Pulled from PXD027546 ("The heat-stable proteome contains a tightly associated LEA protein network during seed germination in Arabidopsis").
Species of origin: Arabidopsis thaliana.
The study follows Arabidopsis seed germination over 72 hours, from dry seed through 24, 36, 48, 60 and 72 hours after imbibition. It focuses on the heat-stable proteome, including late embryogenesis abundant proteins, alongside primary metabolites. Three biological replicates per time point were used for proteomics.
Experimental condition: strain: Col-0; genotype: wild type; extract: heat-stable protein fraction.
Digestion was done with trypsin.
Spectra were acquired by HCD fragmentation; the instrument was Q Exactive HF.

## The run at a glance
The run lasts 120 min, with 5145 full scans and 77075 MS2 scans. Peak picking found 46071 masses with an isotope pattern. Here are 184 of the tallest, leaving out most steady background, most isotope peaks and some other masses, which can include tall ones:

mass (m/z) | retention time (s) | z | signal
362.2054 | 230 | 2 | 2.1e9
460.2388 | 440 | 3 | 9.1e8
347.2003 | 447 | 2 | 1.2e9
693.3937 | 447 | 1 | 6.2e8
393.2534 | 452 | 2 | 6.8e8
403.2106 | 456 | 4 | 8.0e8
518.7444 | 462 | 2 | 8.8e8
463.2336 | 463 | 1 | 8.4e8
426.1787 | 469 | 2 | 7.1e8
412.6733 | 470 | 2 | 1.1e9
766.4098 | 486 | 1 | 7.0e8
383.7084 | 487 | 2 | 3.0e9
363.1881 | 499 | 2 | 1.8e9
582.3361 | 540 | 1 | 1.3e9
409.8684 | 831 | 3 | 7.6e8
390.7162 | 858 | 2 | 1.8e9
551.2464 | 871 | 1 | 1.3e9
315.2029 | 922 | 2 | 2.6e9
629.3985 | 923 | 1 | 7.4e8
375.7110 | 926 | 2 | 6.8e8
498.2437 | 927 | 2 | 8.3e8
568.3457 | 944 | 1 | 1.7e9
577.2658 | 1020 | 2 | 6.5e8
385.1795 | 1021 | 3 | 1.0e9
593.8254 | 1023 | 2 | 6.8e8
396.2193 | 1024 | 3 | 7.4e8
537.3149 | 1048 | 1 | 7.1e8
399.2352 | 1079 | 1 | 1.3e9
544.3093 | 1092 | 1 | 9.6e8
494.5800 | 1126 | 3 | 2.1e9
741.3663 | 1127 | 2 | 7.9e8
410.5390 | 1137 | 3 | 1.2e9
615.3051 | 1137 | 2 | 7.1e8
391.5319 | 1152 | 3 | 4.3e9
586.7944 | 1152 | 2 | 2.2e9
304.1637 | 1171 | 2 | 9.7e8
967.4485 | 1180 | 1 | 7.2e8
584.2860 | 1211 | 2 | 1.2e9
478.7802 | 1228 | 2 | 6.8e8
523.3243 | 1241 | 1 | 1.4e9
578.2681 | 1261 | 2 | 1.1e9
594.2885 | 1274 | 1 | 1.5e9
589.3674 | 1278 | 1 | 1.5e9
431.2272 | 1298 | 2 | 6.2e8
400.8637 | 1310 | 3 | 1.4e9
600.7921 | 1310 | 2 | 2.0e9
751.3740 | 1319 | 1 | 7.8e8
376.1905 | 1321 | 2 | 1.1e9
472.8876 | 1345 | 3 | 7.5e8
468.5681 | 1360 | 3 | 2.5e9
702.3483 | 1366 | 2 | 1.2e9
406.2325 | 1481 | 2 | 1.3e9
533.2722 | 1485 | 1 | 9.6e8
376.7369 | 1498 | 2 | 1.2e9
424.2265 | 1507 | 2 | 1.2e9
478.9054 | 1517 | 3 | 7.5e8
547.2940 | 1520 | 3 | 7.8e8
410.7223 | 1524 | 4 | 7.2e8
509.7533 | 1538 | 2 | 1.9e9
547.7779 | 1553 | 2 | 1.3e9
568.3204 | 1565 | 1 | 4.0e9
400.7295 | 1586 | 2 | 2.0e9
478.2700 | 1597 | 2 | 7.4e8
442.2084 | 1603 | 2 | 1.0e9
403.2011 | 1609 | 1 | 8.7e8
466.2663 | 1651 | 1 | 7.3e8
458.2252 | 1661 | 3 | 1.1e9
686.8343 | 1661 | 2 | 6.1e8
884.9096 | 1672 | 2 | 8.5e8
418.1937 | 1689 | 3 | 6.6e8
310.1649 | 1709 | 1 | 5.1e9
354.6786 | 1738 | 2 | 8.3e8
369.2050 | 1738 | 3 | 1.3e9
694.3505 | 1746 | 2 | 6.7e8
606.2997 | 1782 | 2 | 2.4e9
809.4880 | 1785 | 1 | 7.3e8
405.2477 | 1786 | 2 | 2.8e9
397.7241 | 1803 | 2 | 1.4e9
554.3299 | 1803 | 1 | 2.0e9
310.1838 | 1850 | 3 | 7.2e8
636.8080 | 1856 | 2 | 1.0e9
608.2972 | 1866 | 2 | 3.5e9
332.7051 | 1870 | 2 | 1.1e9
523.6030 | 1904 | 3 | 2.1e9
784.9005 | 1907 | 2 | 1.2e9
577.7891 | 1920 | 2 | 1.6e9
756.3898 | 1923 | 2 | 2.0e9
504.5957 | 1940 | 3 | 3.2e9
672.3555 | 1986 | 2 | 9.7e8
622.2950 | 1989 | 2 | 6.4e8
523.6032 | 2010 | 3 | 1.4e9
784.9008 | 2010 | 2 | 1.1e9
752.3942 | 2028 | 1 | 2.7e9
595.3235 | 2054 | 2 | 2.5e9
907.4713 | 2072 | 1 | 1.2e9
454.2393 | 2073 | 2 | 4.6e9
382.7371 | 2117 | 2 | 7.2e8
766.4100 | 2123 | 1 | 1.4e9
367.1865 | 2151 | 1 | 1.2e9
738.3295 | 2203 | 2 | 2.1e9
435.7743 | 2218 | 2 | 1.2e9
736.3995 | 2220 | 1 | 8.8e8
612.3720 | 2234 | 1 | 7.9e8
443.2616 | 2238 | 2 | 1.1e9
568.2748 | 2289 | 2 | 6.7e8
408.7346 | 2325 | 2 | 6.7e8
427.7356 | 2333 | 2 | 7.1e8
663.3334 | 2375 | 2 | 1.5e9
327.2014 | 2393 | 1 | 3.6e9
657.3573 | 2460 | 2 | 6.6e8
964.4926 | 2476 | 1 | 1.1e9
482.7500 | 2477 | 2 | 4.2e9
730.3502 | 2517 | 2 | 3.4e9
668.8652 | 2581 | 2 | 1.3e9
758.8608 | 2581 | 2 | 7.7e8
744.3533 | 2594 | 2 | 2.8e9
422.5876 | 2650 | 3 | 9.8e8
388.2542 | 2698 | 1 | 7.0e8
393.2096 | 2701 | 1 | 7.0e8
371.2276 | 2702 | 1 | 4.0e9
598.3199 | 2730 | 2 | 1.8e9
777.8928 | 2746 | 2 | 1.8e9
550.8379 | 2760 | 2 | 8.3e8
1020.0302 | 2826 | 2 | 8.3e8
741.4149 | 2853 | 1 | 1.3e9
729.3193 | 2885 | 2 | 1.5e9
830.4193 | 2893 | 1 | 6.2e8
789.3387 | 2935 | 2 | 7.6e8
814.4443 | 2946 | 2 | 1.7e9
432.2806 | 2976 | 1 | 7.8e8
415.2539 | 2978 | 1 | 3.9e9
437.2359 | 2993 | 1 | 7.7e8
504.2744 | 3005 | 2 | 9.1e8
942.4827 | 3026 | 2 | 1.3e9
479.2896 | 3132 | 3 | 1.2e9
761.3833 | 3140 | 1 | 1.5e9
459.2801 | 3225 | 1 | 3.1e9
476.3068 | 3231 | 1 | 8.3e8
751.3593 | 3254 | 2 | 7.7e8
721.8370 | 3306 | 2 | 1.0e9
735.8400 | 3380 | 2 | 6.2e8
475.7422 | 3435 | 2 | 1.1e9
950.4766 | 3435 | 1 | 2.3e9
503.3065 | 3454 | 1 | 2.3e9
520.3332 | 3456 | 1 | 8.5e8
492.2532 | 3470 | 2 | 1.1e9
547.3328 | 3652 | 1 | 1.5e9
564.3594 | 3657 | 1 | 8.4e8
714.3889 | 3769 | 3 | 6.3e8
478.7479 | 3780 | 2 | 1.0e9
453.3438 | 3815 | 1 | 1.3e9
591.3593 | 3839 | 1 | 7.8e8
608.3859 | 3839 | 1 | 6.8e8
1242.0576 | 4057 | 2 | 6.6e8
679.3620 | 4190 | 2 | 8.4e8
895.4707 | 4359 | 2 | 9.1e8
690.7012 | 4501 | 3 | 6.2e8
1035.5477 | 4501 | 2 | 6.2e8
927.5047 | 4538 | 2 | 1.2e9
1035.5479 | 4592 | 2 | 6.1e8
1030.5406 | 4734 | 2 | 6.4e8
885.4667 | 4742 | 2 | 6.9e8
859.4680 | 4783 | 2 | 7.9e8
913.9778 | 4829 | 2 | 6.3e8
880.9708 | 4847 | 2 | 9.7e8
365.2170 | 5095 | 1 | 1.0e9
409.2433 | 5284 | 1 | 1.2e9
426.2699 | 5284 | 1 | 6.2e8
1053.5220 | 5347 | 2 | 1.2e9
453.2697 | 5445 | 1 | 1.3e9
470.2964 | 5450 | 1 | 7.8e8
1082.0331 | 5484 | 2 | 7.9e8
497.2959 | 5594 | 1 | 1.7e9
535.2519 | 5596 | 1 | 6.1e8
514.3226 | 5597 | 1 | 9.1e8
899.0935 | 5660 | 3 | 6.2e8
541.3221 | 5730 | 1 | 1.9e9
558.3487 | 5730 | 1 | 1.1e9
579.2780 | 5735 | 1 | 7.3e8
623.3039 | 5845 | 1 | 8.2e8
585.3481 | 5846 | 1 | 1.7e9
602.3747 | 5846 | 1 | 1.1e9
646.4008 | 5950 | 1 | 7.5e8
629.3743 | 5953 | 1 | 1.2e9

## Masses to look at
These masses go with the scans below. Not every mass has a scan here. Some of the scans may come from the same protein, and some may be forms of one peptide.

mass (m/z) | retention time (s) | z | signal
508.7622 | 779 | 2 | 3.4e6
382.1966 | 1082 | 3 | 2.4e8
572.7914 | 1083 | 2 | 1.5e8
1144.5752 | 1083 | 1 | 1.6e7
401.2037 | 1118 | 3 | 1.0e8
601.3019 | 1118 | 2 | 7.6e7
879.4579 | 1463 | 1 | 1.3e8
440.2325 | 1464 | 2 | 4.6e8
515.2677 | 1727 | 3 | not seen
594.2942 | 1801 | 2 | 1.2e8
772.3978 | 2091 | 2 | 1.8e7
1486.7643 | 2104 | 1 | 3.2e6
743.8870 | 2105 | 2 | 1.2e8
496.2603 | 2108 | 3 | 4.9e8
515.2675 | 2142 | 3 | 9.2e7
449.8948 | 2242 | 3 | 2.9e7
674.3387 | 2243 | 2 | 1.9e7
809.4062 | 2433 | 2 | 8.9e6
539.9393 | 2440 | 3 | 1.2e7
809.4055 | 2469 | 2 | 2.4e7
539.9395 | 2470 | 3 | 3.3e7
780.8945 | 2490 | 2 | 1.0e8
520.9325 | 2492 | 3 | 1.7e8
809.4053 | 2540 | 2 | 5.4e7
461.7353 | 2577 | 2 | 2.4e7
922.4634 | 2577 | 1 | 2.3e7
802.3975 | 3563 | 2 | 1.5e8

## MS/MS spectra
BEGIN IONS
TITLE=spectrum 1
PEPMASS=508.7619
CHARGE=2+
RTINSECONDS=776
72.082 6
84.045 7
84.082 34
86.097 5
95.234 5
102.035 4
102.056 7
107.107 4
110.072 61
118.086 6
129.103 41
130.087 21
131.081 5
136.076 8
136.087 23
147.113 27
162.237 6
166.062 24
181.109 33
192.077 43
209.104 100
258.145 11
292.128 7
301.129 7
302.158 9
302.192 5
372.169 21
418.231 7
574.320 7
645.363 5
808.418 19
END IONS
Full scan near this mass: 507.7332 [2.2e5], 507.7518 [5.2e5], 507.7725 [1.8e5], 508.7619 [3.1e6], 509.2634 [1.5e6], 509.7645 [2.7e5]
Ions assigned: 72.082: Imm-V; 84.045: Imm-E-H2O; 84.082: Imm-K-NH3; 102.056: Imm-E; 110.072: Imm-H; 129.103: y1-H2O; 130.087: y1-NH3; 136.076: Imm-Y; 147.113: y1; 181.109: a2; 209.104: b2; 258.145: y2-H2O; 292.128: int(YAG); 301.129: int(HY); 372.169: b3; 418.231: y4; 574.320: y6; 645.363: y7; 808.418: y8
Candidates:
#1 AHYAGVAAEK (confident, 99%)

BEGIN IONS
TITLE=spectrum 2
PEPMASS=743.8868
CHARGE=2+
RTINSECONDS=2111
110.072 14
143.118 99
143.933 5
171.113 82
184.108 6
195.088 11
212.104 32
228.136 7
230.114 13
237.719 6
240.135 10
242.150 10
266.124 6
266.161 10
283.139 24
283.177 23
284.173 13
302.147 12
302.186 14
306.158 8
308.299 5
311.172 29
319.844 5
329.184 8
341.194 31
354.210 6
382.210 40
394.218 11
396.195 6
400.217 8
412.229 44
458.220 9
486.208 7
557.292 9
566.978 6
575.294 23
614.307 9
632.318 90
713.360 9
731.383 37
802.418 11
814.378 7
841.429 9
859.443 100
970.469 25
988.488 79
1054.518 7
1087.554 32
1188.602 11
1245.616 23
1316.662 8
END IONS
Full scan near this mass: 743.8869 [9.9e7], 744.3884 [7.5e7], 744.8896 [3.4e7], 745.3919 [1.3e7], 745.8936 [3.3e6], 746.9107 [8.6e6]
Ions assigned: 110.072: Imm-H; 143.118: a2; 171.113: b2; 195.088: int(GH); 212.104: int(AGT-H2O); 228.136: int(VAG); 230.114: int(AGT); 242.150: b3; 266.124: int(AGH); 266.161: y2-H2O; 284.173: y2; 329.184: int(VAGT); 341.194: y3; 382.210: b5-H2O; 394.218: y4-H2O; 400.217: b5; 412.229: y4; 575.294: y5; 614.307: y13-H2O²⁺; 632.318: y6; 731.383: y7; 802.418: y8; 859.443: y9; 970.469: y10-H2O; 988.488: y10; 1087.554: y11; 1188.602: y12; 1245.616: y13; 1316.662: y14
Candidates:
#1 AVAGTVEGAVGYAGHK (confident, 99%)

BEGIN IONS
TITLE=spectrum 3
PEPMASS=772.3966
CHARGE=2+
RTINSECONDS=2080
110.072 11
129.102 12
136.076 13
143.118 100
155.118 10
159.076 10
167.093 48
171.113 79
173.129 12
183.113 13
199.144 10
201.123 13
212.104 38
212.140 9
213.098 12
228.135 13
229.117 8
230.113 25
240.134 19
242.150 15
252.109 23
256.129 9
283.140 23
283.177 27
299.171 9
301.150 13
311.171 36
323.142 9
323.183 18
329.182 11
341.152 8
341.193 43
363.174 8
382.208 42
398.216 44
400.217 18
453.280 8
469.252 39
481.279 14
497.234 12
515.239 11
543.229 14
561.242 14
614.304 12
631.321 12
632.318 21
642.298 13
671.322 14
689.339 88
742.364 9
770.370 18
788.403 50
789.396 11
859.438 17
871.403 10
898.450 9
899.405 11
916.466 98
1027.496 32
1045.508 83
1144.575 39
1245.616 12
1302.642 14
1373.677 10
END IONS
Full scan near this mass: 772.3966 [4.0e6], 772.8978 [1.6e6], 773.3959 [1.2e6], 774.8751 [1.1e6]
Against scan 2, the neutral mass is about 57.02 Da heavier. The peaks in common include scan 2's b2, b3 and b5. Moved by the same mass: that scan's y2 to 341.193, y3 to 398.216, y4 to 469.252, y5 to 632.318, y6 to 689.339.
Ions assigned: 110.072: Imm-H; 129.102: y1-H2O; 136.076: Imm-Y; 143.118: a2; 159.076: int(GT); 171.113: b2; 173.129: int(TV-CO); 183.113: int(TV-H2O); 201.123: int(TV); 212.104: int(AGT-H2O); 228.135: int(VAG); 229.117: int(VE); 230.113: int(AGT); 242.150: b3; 252.109: int(GH(+57.02)); 299.171: b4; 323.183: y2-H2O; 329.182: int(VAGT); 341.193: y2; 382.208: b5-H2O; 398.216: y3; 400.217: b5; 469.252: y4; 481.279: b6-H2O; 614.304: y12-H2O²⁺; 632.318: y5; 689.339: y6; 788.403: y7; 859.438: y8; 916.466: y9; 1027.496: y10-H2O; 1045.508: y10; 1144.575: y11; 1245.616: y12; 1302.642: y13; 1373.677: y14
Candidates:
#1 AVAGTVEGAVGYAGH(+57.02)K (likely, 75%)

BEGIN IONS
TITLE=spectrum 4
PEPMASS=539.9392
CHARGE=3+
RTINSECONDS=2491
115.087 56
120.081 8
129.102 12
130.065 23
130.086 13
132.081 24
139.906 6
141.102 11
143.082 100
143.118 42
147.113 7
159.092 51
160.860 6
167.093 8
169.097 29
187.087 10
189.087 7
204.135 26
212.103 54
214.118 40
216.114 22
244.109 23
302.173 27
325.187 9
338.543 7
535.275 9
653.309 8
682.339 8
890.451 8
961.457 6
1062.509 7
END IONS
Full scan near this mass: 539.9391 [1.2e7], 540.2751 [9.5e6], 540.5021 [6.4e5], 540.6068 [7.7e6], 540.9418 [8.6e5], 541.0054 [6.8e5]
Ions assigned: 115.087: a2; 120.081: Imm-F; 129.102: y1-H2O; 130.086: y1-NH3; 143.082: b2; 147.113: y1; 159.092: Imm-W; 167.093: y2²⁺; 214.118: b3; 216.114: int(GW-CO); 244.109: int(GW); 535.275: y4; 653.309: y11²⁺; 682.339: y5; 890.451: y7; 961.457: y8; 1062.509: y9
Candidates:
#1 AAAVGWTAAHFTTE(+57.02)K (likely, 70%)

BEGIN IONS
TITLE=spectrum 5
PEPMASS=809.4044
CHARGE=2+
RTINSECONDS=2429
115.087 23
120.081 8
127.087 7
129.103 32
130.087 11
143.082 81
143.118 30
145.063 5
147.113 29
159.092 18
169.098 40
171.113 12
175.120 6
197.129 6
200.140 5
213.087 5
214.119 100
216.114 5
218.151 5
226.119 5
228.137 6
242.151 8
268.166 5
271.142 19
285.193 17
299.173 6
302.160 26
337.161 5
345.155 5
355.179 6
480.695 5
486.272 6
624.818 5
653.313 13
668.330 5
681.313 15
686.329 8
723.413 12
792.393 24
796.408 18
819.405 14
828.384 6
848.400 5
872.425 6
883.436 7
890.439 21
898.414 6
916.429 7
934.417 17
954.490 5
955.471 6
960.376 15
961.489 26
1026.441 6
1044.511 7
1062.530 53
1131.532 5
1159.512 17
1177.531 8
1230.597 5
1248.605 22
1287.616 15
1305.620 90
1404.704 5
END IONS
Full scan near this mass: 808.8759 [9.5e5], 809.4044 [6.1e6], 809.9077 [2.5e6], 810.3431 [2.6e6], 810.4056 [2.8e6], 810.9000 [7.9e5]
Ions assigned: 115.087: a2; 120.081: Imm-F; 129.103: y1-H2O; 130.087: y1-NH3; 143.082: b2; 143.118: int(AV-CO); 147.113: y1; 159.092: Imm-W; 171.113: int(AV); 214.119: b3; 228.137: int(AVG); 242.151: int(AAV); 299.173: int(AAVG); 337.161: int(AAH(+57.02)); 345.155: int(GWT); 653.313: y11²⁺; 819.405: y6; 872.425: y7-H2O; 890.439: y7; 961.489: y8; 1044.511: y9-H2O; 1062.530: y9; 1230.597: y10-H2O; 1248.605: y10; 1287.616: y11-H2O; 1305.620: y11; 1404.704: y12
Candidates:
#1 AAAVGWTAAH(+57.02)FTTEK (possible, 50%)
#2 AAAVGWTAAHFTTE(+57.02)K (unlikely, 20%)
The peaks do not settle the modification site.

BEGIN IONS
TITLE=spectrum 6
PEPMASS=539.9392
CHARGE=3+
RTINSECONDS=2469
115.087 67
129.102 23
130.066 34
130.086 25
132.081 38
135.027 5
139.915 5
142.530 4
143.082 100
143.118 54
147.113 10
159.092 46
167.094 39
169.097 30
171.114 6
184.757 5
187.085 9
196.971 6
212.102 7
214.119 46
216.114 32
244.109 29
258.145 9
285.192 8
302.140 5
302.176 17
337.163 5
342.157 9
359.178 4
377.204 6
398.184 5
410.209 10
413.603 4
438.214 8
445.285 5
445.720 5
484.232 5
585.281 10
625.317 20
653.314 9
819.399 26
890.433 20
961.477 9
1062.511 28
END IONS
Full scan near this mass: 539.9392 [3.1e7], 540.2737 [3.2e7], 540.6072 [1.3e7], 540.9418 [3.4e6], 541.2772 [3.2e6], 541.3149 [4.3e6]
Ions assigned: 115.087: a2; 129.102: y1-H2O; 130.066: y2-NH3²⁺; 130.086: y1-NH3; 143.082: b2; 143.118: int(AV-CO); 147.113: y1; 159.092: Imm-W; 171.114: int(AV); 214.119: b3; 216.114: int(GW-CO); 244.109: int(GW); 258.145: y2-H2O; 337.163: int(AAH(+57.02)); 342.157: int(H(+57.02)F); 377.204: y3; 410.209: y6²⁺; 445.720: y7²⁺; 484.232: int(AAH(+57.02)F); 625.317: y5; 653.314: y11²⁺; 819.399: y6; 890.433: y7; 961.477: y8; 1062.511: y9
Candidates:
#1 AAAVGWTAAH(+57.02)FTTEK (likely, 75%)

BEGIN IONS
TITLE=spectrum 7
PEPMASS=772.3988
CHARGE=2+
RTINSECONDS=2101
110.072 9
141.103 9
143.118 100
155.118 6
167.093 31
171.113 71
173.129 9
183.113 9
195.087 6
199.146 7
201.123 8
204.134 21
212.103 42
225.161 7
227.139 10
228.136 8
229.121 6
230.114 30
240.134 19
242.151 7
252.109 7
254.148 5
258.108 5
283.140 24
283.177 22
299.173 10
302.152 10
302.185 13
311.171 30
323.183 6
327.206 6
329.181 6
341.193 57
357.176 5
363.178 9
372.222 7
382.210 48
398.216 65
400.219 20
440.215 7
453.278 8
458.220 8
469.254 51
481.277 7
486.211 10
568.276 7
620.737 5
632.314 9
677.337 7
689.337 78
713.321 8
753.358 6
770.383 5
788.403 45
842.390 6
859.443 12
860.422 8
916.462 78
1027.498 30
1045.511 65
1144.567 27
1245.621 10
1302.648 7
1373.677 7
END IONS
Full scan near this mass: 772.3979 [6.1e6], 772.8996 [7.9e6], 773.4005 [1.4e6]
Ions assigned: 110.072: Imm-H; 143.118: a2; 167.093: int(GH-CO); 171.113: b2; 173.129: int(TV-CO); 183.113: int(TV-H2O); 195.087: int(GH); 201.123: int(TV); 204.134: y1; 212.103: int(AGT-H2O); 228.136: int(VAG); 229.121: int(VE); 230.114: int(AGT); 242.151: b3; 258.108: int(EGA); 299.173: b4; 323.183: y2-H2O; 329.181: int(VAGT); 341.193: y2; 357.176: int(VEGA); 372.222: a5; 382.210: b5-H2O; 398.216: y3; 400.219: b5; 469.254: y4; 481.277: b6-H2O; 632.314: y5; 689.337: y6; 788.403: y7; 859.443: y8; 916.462: y9; 1027.498: y10-H2O; 1045.511: y10; 1144.567: y11; 1245.621: y12; 1302.648: y13; 1373.677: y14
Candidates:
#1 AVAGTVEGAVGYAGHK(+57.02) (possible, 40%)
#2 AVAGTVEGAVGYAGH(+57.02)K (unlikely, 35%)
The peaks do not settle the modification site.

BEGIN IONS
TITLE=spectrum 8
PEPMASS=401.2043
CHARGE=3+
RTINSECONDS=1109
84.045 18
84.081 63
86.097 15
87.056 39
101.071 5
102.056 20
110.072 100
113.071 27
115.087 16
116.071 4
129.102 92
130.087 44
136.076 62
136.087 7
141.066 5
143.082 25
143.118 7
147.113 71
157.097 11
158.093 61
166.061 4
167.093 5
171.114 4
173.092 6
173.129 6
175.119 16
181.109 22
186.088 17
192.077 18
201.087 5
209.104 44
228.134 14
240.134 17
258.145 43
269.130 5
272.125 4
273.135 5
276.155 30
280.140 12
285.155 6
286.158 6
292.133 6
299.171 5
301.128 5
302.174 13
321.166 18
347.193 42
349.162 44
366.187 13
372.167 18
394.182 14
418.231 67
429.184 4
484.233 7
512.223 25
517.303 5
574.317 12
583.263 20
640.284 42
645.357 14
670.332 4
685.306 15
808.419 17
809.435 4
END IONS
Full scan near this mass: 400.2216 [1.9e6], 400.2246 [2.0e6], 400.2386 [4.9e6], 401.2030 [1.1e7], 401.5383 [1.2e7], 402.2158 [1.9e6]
Against scan 1, the neutral mass is about 185.08 Da heavier. The peaks in common include scan 1's y1, y4, y6, y7 and y8. Moved by the same mass: scan 1's b2 to 394.182 (b4 here).
Ions assigned: 84.045: Imm-E-H2O; 84.081: Imm-K-NH3; 87.056: a1; 102.056: Imm-E; 110.072: Imm-H; 115.087: int(AA-CO); 129.102: y1-H2O; 130.087: y1-NH3; 136.076: Imm-Y; 143.082: int(AA); 143.118: int(VA-CO); 147.113: y1; 157.097: int(GV); 158.093: a2; 171.114: int(VA); 173.092: int(AE-CO); 181.109: int(AH-CO); 186.088: b2; 201.087: int(AE); 209.104: int(AH); 228.134: int(AGV); 258.145: y2-H2O; 272.125: int(AAE); 273.135: int(HY-CO); 276.155: y2; 280.140: int(AAH); 299.171: int(AGVA); 301.128: int(HY); 347.193: y3; 366.187: a4; 372.167: int(AHY); 394.182: b4; 418.231: y4; 517.303: y5; 574.317: y6; 645.357: y7; 685.306: b7; 808.419: y8
Candidates:
#1 (+57.02)-GAAHYAGVAAEK (likely, 65%)
#2 GAAH(+57.02)YAGVAAEK (unlikely, 5%)
The peaks do not settle the modification site.

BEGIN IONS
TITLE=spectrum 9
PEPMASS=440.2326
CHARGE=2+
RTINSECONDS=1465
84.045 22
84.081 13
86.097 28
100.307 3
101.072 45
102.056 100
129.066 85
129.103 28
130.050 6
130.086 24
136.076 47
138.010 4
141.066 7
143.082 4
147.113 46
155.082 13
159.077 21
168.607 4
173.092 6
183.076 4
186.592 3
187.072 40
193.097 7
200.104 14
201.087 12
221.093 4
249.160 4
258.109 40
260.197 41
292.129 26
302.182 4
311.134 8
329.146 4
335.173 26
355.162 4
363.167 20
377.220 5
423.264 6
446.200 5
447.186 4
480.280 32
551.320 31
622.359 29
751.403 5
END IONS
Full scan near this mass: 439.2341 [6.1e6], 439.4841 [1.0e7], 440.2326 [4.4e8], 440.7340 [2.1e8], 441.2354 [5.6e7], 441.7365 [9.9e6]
Ions assigned: 84.045: Imm-E-H2O; 84.081: Imm-K-NH3; 86.097: Imm-L/I; 101.072: a2; 102.056: Imm-E; 129.066: b2; 129.103: y1-H2O; 130.086: y1-NH3; 136.076: Imm-Y; 143.082: int(AA); 147.113: y1; 159.077: int(GE-CO); 173.092: int(EA-CO); 183.076: int(EA-H2O); 187.072: int(GE); 193.097: int(GY-CO); 200.104: int(AAG); 201.087: int(EA); 221.093: int(GY); 258.109: b3; 260.197: y2; 292.129: int(AGY); 311.134: b4-H2O; 329.146: b4; 363.167: int(AAGY); 423.264: y3; 480.280: y4; 551.320: y5; 622.359: y6; 751.403: y7
Candidates:
#1 AGEAAGYIK (confident, 99%)

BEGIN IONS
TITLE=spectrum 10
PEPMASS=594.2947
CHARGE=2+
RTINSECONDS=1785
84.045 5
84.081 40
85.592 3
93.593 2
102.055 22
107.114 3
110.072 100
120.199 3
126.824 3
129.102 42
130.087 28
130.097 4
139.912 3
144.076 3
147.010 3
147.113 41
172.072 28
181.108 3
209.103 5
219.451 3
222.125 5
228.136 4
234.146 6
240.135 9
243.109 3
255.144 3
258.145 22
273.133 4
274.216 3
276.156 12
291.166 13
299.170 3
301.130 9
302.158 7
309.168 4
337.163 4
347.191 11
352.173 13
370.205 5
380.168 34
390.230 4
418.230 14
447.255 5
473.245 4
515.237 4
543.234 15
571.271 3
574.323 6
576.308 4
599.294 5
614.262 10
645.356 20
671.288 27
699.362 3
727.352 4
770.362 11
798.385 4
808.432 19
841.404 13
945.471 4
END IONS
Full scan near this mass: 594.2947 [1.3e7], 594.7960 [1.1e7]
Compared with scan 1, the neutral mass is about 171.07 Da heavier. The peaks in common include scan 1's y1, y4, y6, y7 and y8. Shifted by that mass: that scan's b2 to 380.168 (b4 here), b3 to 543.234 (b5 here).
Ions assigned: 84.045: Imm-E-H2O; 84.081: Imm-K-NH3; 102.055: Imm-E; 110.072: Imm-H; 129.102: y1-H2O; 130.087: y1-NH3; 144.076: a2; 147.113: y1; 172.072: b2; 181.108: int(AH-CO); 209.103: int(AH); 228.136: int(AGV); 243.109: b3; 258.145: y2-H2O; 273.133: int(HY-CO); 276.156: y2; 299.170: int(AGVA); 301.130: int(HY); 347.191: y3; 352.173: a4; 380.168: b4; 418.230: y4; 473.245: y9²⁺; 515.237: a5; 543.234: b5; 574.323: y6; 614.262: b6; 645.356: y7; 671.288: b7; 770.362: b8; 808.432: y8; 841.404: b9; 945.471: y9
Candidates:
#1 (+43.01)-GAAHYAGVAAEK (probable, 85%)

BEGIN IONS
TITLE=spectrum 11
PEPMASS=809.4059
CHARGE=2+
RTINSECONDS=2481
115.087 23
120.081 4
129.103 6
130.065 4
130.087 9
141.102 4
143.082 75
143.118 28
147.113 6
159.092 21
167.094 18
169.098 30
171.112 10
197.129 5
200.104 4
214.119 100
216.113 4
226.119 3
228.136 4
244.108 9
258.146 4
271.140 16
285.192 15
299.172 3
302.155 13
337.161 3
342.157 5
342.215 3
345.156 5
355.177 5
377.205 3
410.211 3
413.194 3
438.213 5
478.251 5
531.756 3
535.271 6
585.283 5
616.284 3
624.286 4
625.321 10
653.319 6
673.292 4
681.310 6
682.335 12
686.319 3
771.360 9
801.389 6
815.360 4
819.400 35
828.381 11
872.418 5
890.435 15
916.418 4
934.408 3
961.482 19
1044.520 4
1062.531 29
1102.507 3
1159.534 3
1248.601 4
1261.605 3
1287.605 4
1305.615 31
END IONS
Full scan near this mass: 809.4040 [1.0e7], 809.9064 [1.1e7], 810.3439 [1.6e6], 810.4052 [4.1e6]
Ions assigned: 115.087: a2; 120.081: Imm-F; 129.103: y1-H2O; 130.087: y1-NH3; 143.082: b2; 143.118: int(AV-CO); 147.113: y1; 159.092: Imm-W; 171.112: int(AV); 214.119: b3; 216.113: int(GW-CO); 228.136: int(AVG); 244.108: int(GW); 258.146: y2-H2O; 299.172: int(AAVG); 337.161: int(AAH(+57.02)); 342.157: int(H(+57.02)F); 345.156: int(GWT); 377.205: y3; 413.194: int(AH(+57.02)F); 438.213: int(TAAH(+57.02)); 478.251: y4; 531.756: y9²⁺; 616.284: y10-NH3²⁺; 625.321: y5; 653.319: y11²⁺; 801.389: y6-H2O; 819.400: y6; 872.418: y7-H2O; 890.435: y7; 961.482: y8; 1044.520: y9-H2O; 1062.531: y9; 1248.601: y10; 1287.605: y11-H2O; 1305.615: y11
Candidates:
#1 AAAVGWTAAH(+57.02)FTTEK (likely, 75%)

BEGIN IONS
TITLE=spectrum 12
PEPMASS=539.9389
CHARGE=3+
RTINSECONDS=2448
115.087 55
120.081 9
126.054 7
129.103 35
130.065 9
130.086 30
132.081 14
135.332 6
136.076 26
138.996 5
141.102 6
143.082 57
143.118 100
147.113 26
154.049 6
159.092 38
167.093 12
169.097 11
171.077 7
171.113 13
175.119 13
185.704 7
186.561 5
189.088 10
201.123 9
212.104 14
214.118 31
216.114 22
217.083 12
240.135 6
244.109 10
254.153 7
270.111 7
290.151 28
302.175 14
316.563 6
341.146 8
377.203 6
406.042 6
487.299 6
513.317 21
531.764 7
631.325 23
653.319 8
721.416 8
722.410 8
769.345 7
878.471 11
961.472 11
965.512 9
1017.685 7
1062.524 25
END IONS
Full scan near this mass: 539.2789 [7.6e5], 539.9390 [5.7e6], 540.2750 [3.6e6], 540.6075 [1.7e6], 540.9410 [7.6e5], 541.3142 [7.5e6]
Ions assigned: 115.087: a2; 120.081: Imm-F; 129.103: y1-H2O; 130.086: y1-NH3; 143.082: b2; 147.113: y1; 159.092: Imm-W; 214.118: b3; 377.203: y3; 531.764: y9²⁺; 653.319: y11²⁺; 961.472: y8; 1062.524: y9
Candidates:
#1 AAAVGWTAAH(+57.02)FTTEK (likely, 70%)

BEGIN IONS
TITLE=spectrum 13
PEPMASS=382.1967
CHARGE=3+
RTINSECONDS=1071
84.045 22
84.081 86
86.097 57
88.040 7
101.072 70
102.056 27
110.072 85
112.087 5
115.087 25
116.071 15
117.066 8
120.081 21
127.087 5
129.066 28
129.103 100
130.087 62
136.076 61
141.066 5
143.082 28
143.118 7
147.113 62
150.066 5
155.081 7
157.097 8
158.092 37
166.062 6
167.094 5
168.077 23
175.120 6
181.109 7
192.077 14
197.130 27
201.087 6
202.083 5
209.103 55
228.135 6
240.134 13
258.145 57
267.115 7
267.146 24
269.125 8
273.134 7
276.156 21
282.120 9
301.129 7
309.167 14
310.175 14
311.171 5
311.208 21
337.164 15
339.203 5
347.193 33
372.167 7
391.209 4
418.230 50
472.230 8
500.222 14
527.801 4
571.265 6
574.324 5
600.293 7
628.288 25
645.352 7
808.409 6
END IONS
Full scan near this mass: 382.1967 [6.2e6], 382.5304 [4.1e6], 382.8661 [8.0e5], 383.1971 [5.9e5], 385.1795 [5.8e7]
Relative to scan 10, this peptide measures about 43.01 Da lighter. Recurring here: scan 10's y1, y2, y3, y4, y6 and y7. Shifted by that mass: scan 10's b2 to 129.066, b4 to 337.164, b5 to 500.222, b6 to 571.265, b7 to 628.288.
Ions assigned: 84.045: Imm-E-H2O; 84.081: Imm-K-NH3; 101.072: a2; 102.056: Imm-E; 110.072: Imm-H; 115.087: int(AA-CO); 129.066: b2; 129.103: y1-H2O; 130.087: y1-NH3; 136.076: Imm-Y; 143.082: int(AA); 147.113: y1; 157.097: int(GV); 181.109: int(AH-CO); 201.087: int(AE); 209.103: int(AH); 228.135: int(AGV); 258.145: y2-H2O; 273.134: int(HY-CO); 276.156: y2; 301.129: int(HY); 309.167: a4; 337.164: b4; 347.193: y3; 372.167: int(AHY); 418.230: y4; 472.230: a5; 500.222: b5; 571.265: b6; 574.324: y6; 600.293: a7; 628.288: b7; 645.352: y7; 808.409: y8
Candidates:
#1 GAAHYAGVAAEK (confident, 99%)

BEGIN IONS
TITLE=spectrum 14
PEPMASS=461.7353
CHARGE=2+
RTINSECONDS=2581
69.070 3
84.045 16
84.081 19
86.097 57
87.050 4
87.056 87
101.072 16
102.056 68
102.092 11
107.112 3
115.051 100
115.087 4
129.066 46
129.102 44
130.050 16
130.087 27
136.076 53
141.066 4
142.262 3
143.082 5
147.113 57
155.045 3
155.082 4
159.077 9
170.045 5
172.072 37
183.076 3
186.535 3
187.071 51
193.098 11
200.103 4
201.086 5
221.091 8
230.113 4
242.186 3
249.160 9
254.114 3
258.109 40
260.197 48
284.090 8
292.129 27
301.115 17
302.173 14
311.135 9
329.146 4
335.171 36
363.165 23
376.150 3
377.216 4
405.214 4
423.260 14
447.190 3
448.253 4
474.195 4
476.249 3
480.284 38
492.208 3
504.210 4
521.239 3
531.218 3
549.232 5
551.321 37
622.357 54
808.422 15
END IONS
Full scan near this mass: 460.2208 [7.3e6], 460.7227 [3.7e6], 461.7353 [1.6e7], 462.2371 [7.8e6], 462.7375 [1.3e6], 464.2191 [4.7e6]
Compared with scan 9, this peptide measures about 43.01 Da heavier. Recurring here: that scan's y1, y2, y3, y4, y5 and y6. Moved by the same mass: that scan's b2 to 172.072, b3 to 301.115.
Ions assigned: 84.045: Imm-E-H2O; 84.081: Imm-K-NH3; 86.097: Imm-L/I; 87.056: a1; 101.072: int(AG-CO); 102.056: Imm-E; 115.051: b1; 115.087: int(AA-CO); 129.066: int(AG); 129.102: y1-H2O; 130.087: y1-NH3; 136.076: Imm-Y; 143.082: int(AA); 147.113: y1; 159.077: int(GE-CO); 172.072: b2; 183.076: int(EA-H2O); 187.071: int(GE); 193.098: int(GY-CO); 200.103: int(AAG); 201.086: int(EA); 221.091: int(GY); 242.186: y2-H2O; 258.109: int(GEA); 260.197: y2; 292.129: int(AGY); 301.115: b3; 329.146: int(GEAA); 363.165: int(AAGY); 405.214: int(AGYI); 423.260: y3; 480.284: y4; 551.321: y5; 622.357: y6; 808.422: y8
Candidates:
#1 (+43.01)-AGEAAGYIK (probable, 90%)

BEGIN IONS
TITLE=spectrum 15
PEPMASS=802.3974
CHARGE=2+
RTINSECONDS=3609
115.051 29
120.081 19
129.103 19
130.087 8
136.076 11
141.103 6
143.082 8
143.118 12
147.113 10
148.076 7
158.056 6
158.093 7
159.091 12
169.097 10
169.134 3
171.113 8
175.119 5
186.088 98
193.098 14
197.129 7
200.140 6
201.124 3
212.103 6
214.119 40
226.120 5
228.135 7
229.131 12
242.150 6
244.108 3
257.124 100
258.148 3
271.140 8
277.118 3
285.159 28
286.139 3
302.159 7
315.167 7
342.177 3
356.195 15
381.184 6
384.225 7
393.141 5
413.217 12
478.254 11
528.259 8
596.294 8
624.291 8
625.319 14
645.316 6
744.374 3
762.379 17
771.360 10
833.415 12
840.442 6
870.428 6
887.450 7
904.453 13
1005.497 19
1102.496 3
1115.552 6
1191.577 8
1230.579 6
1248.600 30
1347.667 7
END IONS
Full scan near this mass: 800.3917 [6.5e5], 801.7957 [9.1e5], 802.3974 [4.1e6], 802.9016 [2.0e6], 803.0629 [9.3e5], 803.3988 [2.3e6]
Ions assigned: 115.051: b1; 120.081: Imm-F; 129.103: y1-H2O; 130.087: y1-NH3; 143.082: int(AA); 143.118: int(AV-CO); 147.113: y1; 158.093: a2; 159.091: Imm-W; 171.113: int(AV); 186.088: b2; 228.135: int(AVG); 229.131: a3; 242.150: int(AAV); 244.108: int(GW); 257.124: b3; 258.148: y2-H2O; 356.195: b4; 413.217: b5; 478.254: y4; 596.294: y10²⁺; 625.319: y5; 744.374: y6-H2O; 762.379: y6; 833.415: y7; 904.453: y8; 1005.497: y9; 1191.577: y10; 1230.579: y11-H2O; 1248.600: y11; 1347.667: y12
Candidates:
#1 (+43.01)-AAAVGWTAAHFTTEK (probable, 90%)

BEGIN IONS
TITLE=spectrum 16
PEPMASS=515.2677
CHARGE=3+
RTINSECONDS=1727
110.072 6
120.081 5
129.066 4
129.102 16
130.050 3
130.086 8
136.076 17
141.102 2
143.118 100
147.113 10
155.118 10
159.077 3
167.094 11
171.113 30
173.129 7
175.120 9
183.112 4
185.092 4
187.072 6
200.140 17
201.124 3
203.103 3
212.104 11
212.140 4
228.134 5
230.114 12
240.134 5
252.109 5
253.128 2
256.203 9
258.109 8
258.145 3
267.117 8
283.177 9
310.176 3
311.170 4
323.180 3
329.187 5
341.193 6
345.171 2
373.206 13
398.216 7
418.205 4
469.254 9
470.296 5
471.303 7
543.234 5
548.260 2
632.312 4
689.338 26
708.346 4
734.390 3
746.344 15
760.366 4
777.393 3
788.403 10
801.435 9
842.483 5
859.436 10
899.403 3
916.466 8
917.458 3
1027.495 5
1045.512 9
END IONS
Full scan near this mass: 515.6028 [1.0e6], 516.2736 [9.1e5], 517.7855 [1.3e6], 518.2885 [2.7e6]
Against scan 2, the neutral mass is about 57.02 Da heavier. Shared peaks include scan 2's b2. Moved by the same mass: that scan's y2 to 341.193, y3 to 398.216, y4 to 469.254, y5 to 632.312, y6 to 689.338.
Ions assigned: 110.072: Imm-H; 129.066: int(AG); 129.102: y1-H2O; 130.086: y1-NH3; 136.076: Imm-Y; 143.118: a2; 147.113: y1; 159.077: int(GT); 171.113: b2; 173.129: int(TV-CO); 183.112: int(TV-H2O); 187.072: int(EG); 201.124: int(TV); 212.104: int(AGT-H2O); 228.134: int(VAG); 230.114: int(AGT); 240.134: int(GTV-H2O); 252.109: int(GH(+57.02)); 258.109: int(EGA); 258.145: int(GTV); 323.180: y2-H2O; 341.193: y2; 345.171: y6²⁺; 398.216: y3; 469.254: y4; 632.312: y5; 689.338: y6; 788.403: y7; 859.436: y8; 916.466: y9; 1027.495: y10-H2O; 1045.512: y10
Candidates:
#1 AVAGTVEGAVGYAGH(+57.02)K (probable, 90%)

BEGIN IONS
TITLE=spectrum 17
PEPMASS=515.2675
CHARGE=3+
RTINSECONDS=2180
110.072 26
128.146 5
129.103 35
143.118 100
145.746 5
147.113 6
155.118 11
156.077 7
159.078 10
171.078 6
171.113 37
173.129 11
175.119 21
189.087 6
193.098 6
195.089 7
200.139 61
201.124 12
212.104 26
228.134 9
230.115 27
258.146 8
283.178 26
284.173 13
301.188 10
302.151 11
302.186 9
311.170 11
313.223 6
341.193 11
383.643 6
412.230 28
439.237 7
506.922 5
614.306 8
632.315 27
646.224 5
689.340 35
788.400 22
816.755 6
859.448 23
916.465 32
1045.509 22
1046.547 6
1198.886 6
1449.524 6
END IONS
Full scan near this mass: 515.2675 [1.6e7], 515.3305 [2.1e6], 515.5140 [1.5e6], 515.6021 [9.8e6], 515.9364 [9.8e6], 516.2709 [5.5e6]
Ions assigned: none made
Candidates: none found

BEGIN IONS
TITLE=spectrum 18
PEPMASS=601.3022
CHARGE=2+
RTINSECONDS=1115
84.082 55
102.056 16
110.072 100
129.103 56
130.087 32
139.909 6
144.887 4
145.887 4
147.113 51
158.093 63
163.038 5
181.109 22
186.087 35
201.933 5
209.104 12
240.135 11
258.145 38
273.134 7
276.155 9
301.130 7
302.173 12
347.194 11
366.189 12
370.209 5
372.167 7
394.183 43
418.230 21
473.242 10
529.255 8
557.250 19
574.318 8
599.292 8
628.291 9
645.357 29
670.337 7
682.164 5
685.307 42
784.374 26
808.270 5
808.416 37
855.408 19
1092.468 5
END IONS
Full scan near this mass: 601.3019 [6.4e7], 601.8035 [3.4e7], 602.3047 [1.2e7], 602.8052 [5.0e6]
Against scan 13, this peptide measures about 57.02 Da heavier. Shared peaks include scan 13's y1, y2, y3, y4, y6, y7 and y8. Shifted by that mass: that scan's b2 to 186.087, b4 to 394.183, b5 to 557.250, b6 to 628.291, b7 to 685.307.
Ions assigned: 84.082: Imm-K-NH3; 102.056: Imm-E; 110.072: Imm-H; 129.103: y1-H2O; 130.087: y1-NH3; 147.113: y1; 158.093: a2; 181.109: int(AH-CO); 186.087: b2; 209.104: int(AH); 258.145: y2-H2O; 273.134: int(HY-CO); 276.155: y2; 301.130: int(HY); 347.194: y3; 366.189: a4; 372.167: int(AHY); 394.183: b4; 418.230: y4; 473.242: y9²⁺; 529.255: a5; 557.250: b5; 574.318: y6; 628.291: b6; 645.357: y7; 685.307: b7; 784.374: b8; 808.416: y8; 855.408: b9
Candidates:
#1 (+57.02)-GAAHYAGVAAEK (likely, 70%)

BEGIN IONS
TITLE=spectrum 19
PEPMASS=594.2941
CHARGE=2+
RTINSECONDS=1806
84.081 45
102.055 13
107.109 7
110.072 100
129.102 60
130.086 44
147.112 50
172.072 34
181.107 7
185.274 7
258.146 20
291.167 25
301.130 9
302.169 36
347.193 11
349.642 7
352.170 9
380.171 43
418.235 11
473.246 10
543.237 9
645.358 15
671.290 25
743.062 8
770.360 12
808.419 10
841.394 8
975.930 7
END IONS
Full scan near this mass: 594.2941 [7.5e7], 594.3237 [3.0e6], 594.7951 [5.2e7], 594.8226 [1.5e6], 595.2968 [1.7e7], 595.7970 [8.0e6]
The same precursor as scan 10 and at about the same time. Shared peaks include scan 10's b8, b9, y1, y3, y4, y7, y8 and y9²⁺.
Ions assigned: 84.081: Imm-K-NH3; 102.055: Imm-E; 110.072: Imm-H; 129.102: y1-H2O; 130.086: y1-NH3; 147.112: y1; 172.072: b2; 258.146: y2-H2O; 301.130: int(HY); 347.193: y3; 380.171: b4; 418.235: y4; 473.246: y9²⁺; 543.237: b5; 645.358: y7; 671.290: b7; 770.360: b8; 808.419: y8; 841.394: b9
Candidates:
#1 (+43.01)-GAAHYAGVAAEK (likely, 80%)

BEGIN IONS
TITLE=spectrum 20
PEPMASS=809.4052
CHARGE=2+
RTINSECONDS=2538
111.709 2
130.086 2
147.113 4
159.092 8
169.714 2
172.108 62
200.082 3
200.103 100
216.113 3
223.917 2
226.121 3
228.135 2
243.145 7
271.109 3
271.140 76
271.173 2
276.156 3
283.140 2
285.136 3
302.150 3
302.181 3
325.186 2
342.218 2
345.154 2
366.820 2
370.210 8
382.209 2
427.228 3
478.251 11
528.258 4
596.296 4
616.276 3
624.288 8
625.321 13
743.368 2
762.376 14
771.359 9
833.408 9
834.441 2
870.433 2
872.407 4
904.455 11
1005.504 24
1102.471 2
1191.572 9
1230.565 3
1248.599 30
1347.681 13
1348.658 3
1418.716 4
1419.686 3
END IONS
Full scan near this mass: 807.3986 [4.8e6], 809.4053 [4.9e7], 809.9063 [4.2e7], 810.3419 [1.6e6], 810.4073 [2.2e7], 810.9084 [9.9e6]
Compared with scan 15, the neutral mass is about 14.02 Da heavier. Shared peaks include that scan's y6, y7, y8, y9, y10, y10²⁺, y11 and y12. Shifted by that mass: that scan's b2 to 200.103, b3 to 271.140, b4 to 370.210, b5 to 427.228.
Ions assigned: 130.086: y1-NH3; 147.113: y1; 159.092: Imm-W; 172.108: a2; 200.103: b2; 228.135: int(AVG); 243.145: a3; 271.140: b3; 276.156: y2; 285.136: int(HF); 345.154: int(GWT); 370.210: b4; 427.228: b5; 478.251: y4; 596.296: y10²⁺; 625.321: y5; 762.376: y6; 833.408: y7; 904.455: y8; 1005.504: y9; 1191.572: y10; 1248.599: y11; 1347.681: y12; 1418.716: y13
Candidates:
#1 (+57.02)-AAAVGWTAAHFTTEK (likely, 70%)

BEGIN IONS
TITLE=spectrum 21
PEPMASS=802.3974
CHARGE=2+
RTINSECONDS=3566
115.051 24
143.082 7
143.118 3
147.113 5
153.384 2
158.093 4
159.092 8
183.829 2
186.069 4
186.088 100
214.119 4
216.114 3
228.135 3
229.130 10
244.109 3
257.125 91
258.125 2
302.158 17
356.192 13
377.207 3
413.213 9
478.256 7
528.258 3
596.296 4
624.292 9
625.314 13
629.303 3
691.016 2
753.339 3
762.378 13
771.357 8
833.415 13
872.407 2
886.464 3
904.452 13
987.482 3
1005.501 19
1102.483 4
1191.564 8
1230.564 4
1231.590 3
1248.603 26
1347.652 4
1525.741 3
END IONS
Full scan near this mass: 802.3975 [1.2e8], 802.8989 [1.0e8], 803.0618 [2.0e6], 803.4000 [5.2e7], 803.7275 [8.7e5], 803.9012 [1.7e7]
Same precursor as scan 15. Shared peaks include that scan's y6, y7, y8, y9, y10, y10²⁺, y11 and y12.
Ions assigned: 115.051: b1; 143.082: int(AA); 147.113: y1; 158.093: a2; 159.092: Imm-W; 186.088: b2; 216.114: int(GW-CO); 228.135: int(AVG); 229.130: a3; 244.109: int(GW); 257.125: b3; 356.192: b4; 377.207: y3; 413.213: b5; 478.256: y4; 596.296: y10²⁺; 625.314: y5; 762.378: y6; 833.415: y7; 904.452: y8; 987.482: y9-H2O; 1005.501: y9; 1191.564: y10; 1231.590: y11-NH3; 1248.603: y11; 1347.652: y12
Candidates:
#1 (+43.01)-AAAVGWTAAHFTTEK (probable, 90%)

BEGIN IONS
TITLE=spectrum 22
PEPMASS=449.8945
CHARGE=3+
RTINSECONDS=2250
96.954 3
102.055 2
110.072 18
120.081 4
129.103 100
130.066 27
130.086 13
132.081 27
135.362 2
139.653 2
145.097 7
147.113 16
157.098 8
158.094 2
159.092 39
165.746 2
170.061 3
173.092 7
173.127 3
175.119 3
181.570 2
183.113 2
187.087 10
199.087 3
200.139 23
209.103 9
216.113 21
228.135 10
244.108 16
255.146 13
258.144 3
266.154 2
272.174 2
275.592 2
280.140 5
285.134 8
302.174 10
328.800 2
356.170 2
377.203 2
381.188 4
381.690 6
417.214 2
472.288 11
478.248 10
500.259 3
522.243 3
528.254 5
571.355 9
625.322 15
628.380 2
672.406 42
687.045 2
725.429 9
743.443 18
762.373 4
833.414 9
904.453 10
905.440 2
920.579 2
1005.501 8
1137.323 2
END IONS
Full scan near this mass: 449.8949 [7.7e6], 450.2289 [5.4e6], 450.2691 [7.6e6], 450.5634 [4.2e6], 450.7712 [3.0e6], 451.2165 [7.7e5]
Compared with scan 15, the neutral mass is about 256.12 Da lighter. The peaks in common include that scan's y1, y4, y5, y6, y7, y8 and y9. Shifted by that mass: scan 15's b5 to 157.098 (b2 here).
Ions assigned: 102.055: Imm-E; 110.072: Imm-H; 120.081: Imm-F; 129.103: a2; 130.066: y2-NH3²⁺; 130.086: y1-NH3; 145.097: int(TA-CO); 147.113: y1; 157.098: b2; 159.092: Imm-W; 173.092: int(TA); 209.103: int(AH); 216.113: int(GW-CO); 244.108: int(GW); 258.144: y2-H2O; 280.140: int(AAH); 285.134: int(HF); 356.170: int(AHF); 377.203: y3; 381.188: int(TAAH); 381.690: y6²⁺; 417.214: y7²⁺; 478.248: y4; 625.322: y5; 762.373: y6; 833.414: y7; 904.453: y8; 1005.501: y9
Candidates:
#1 VGWTAAHFTTEK (confident, 99%)

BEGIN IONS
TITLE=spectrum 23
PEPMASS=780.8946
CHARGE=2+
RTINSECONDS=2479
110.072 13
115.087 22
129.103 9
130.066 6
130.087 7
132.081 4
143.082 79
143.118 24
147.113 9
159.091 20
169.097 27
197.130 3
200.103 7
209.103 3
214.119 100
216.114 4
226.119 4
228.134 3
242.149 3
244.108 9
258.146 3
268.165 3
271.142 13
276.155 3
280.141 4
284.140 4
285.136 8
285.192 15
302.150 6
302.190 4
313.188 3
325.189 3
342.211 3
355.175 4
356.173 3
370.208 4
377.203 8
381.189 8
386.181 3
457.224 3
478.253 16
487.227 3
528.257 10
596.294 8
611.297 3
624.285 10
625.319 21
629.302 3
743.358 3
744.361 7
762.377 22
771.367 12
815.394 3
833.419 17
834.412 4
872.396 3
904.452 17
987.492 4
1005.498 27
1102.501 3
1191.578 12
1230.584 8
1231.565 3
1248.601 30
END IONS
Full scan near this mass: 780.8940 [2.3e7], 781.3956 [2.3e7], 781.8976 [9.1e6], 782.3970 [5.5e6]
Relative to scan 15, this peptide measures about 43.01 Da lighter. Shared peaks include scan 15's y5, y6, y7, y8, y9, y10, y10²⁺ and y11. Moved by the same mass: scan 15's b2 to 143.082, b3 to 214.119, b4 to 313.188, b5 to 370.208.
Ions assigned: 110.072: Imm-H; 115.087: a2; 129.103: y1-H2O; 130.087: y1-NH3; 143.082: b2; 147.113: y1; 159.091: Imm-W; 209.103: int(AH); 214.119: b3; 216.114: int(GW-CO); 228.134: int(AVG); 242.149: int(AAV); 244.108: int(GW); 258.146: y2-H2O; 276.155: y2; 280.141: int(AAH); 285.136: int(HF); 285.192: a4; 313.188: b4; 342.211: a5; 356.173: int(AHF); 370.208: b5; 377.203: y3; 381.189: int(TAAH); 386.181: int(HFT); 478.253: y4; 487.227: int(HFTT); 596.294: y10²⁺; 625.319: y5; 744.361: y6-H2O; 762.377: y6; 833.419: y7; 904.452: y8; 987.492: y9-H2O; 1005.498: y9; 1191.578: y10; 1230.584: y11-H2O; 1231.565: y11-NH3; 1248.601: y11
Candidates:
#1 AAAVGWTAAHFTTEK (confident, 99%)

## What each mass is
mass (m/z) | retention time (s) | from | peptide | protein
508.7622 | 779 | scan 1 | AHYAGVAAEK | hypothetical protein (A0A7G2EGW6)
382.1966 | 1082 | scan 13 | GAAHYAGVAAEK | hypothetical protein (A0A7G2EGW6)
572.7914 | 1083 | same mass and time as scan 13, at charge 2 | GAAHYAGVAAEK | hypothetical protein (A0A7G2EGW6)
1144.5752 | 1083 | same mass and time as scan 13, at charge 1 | GAAHYAGVAAEK | hypothetical protein (A0A7G2EGW6)
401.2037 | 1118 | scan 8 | (+57.02)-GAAHYAGVAAEK (uncertain) | hypothetical protein (A0A7G2EGW6), if the peptide is right
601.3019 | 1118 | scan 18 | (+57.02)-GAAHYAGVAAEK (uncertain) | hypothetical protein (A0A7G2EGW6), if the peptide is right
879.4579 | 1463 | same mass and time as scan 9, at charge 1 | AGEAAGYIK | hypothetical protein (A0A7G2EGW6)
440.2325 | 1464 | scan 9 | AGEAAGYIK | hypothetical protein (A0A7G2EGW6)
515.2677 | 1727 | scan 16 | AVAGTVEGAVGYAGH(+57.02)K | hypothetical protein (A0A7G2EGW6)
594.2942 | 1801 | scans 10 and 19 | (+43.01)-GAAHYAGVAAEK | hypothetical protein (A0A7G2EGW6)
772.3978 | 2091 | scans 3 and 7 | AVAGTVEGAVGYAGH(+57.02)K (uncertain) | hypothetical protein (A0A7G2EGW6), if the peptide is right
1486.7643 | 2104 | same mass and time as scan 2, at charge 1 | AVAGTVEGAVGYAGHK | hypothetical protein (A0A7G2EGW6)
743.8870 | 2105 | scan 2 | AVAGTVEGAVGYAGHK | hypothetical protein (A0A7G2EGW6)
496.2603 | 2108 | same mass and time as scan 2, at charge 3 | AVAGTVEGAVGYAGHK | hypothetical protein (A0A7G2EGW6)
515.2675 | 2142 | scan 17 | unlabelled | -
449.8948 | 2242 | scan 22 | VGWTAAHFTTEK | hypothetical protein (A0A7G2EGW6)
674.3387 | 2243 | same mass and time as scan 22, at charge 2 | VGWTAAHFTTEK | hypothetical protein (A0A7G2EGW6)
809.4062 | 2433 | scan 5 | AAAVGWTAAH(+57.02)FTTEK (uncertain) | hypothetical protein (A0A7G2EGW6), if the peptide is right
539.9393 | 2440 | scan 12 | AAAVGWTAAH(+57.02)FTTEK (uncertain) | hypothetical protein (A0A7G2EGW6), if the peptide is right
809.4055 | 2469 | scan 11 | AAAVGWTAAH(+57.02)FTTEK (uncertain) | hypothetical protein (A0A7G2EGW6), if the peptide is right
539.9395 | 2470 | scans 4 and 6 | AAAVGWTAAH(+57.02)FTTEK (uncertain) | hypothetical protein (A0A7G2EGW6), if the peptide is right
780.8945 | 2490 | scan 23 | AAAVGWTAAHFTTEK | hypothetical protein (A0A7G2EGW6)
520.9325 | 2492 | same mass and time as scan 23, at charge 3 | AAAVGWTAAHFTTEK | hypothetical protein (A0A7G2EGW6)
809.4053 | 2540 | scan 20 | (+57.02)-AAAVGWTAAHFTTEK (uncertain) | hypothetical protein (A0A7G2EGW6), if the peptide is right
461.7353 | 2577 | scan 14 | (+43.01)-AGEAAGYIK | hypothetical protein (A0A7G2EGW6)
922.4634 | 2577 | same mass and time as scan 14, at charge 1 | (+43.01)-AGEAAGYIK | hypothetical protein (A0A7G2EGW6)
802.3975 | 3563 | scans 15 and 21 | (+43.01)-AAAVGWTAAHFTTEK | hypothetical protein (A0A7G2EGW6)

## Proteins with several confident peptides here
- Scans 1, 2, 9, 10, 13, 14, 15, 16, 21, 22 and 23: 6 peptides of hypothetical protein (AT9943_LOCUS9247, A0A7G2EGW6). These scans cover residues 703-711, 720-746 and 753-768 of its 957 residues. Scans 3, 4, 5, 6, 7, 8, 11, 12, 18, 19 and 20 may belong here too.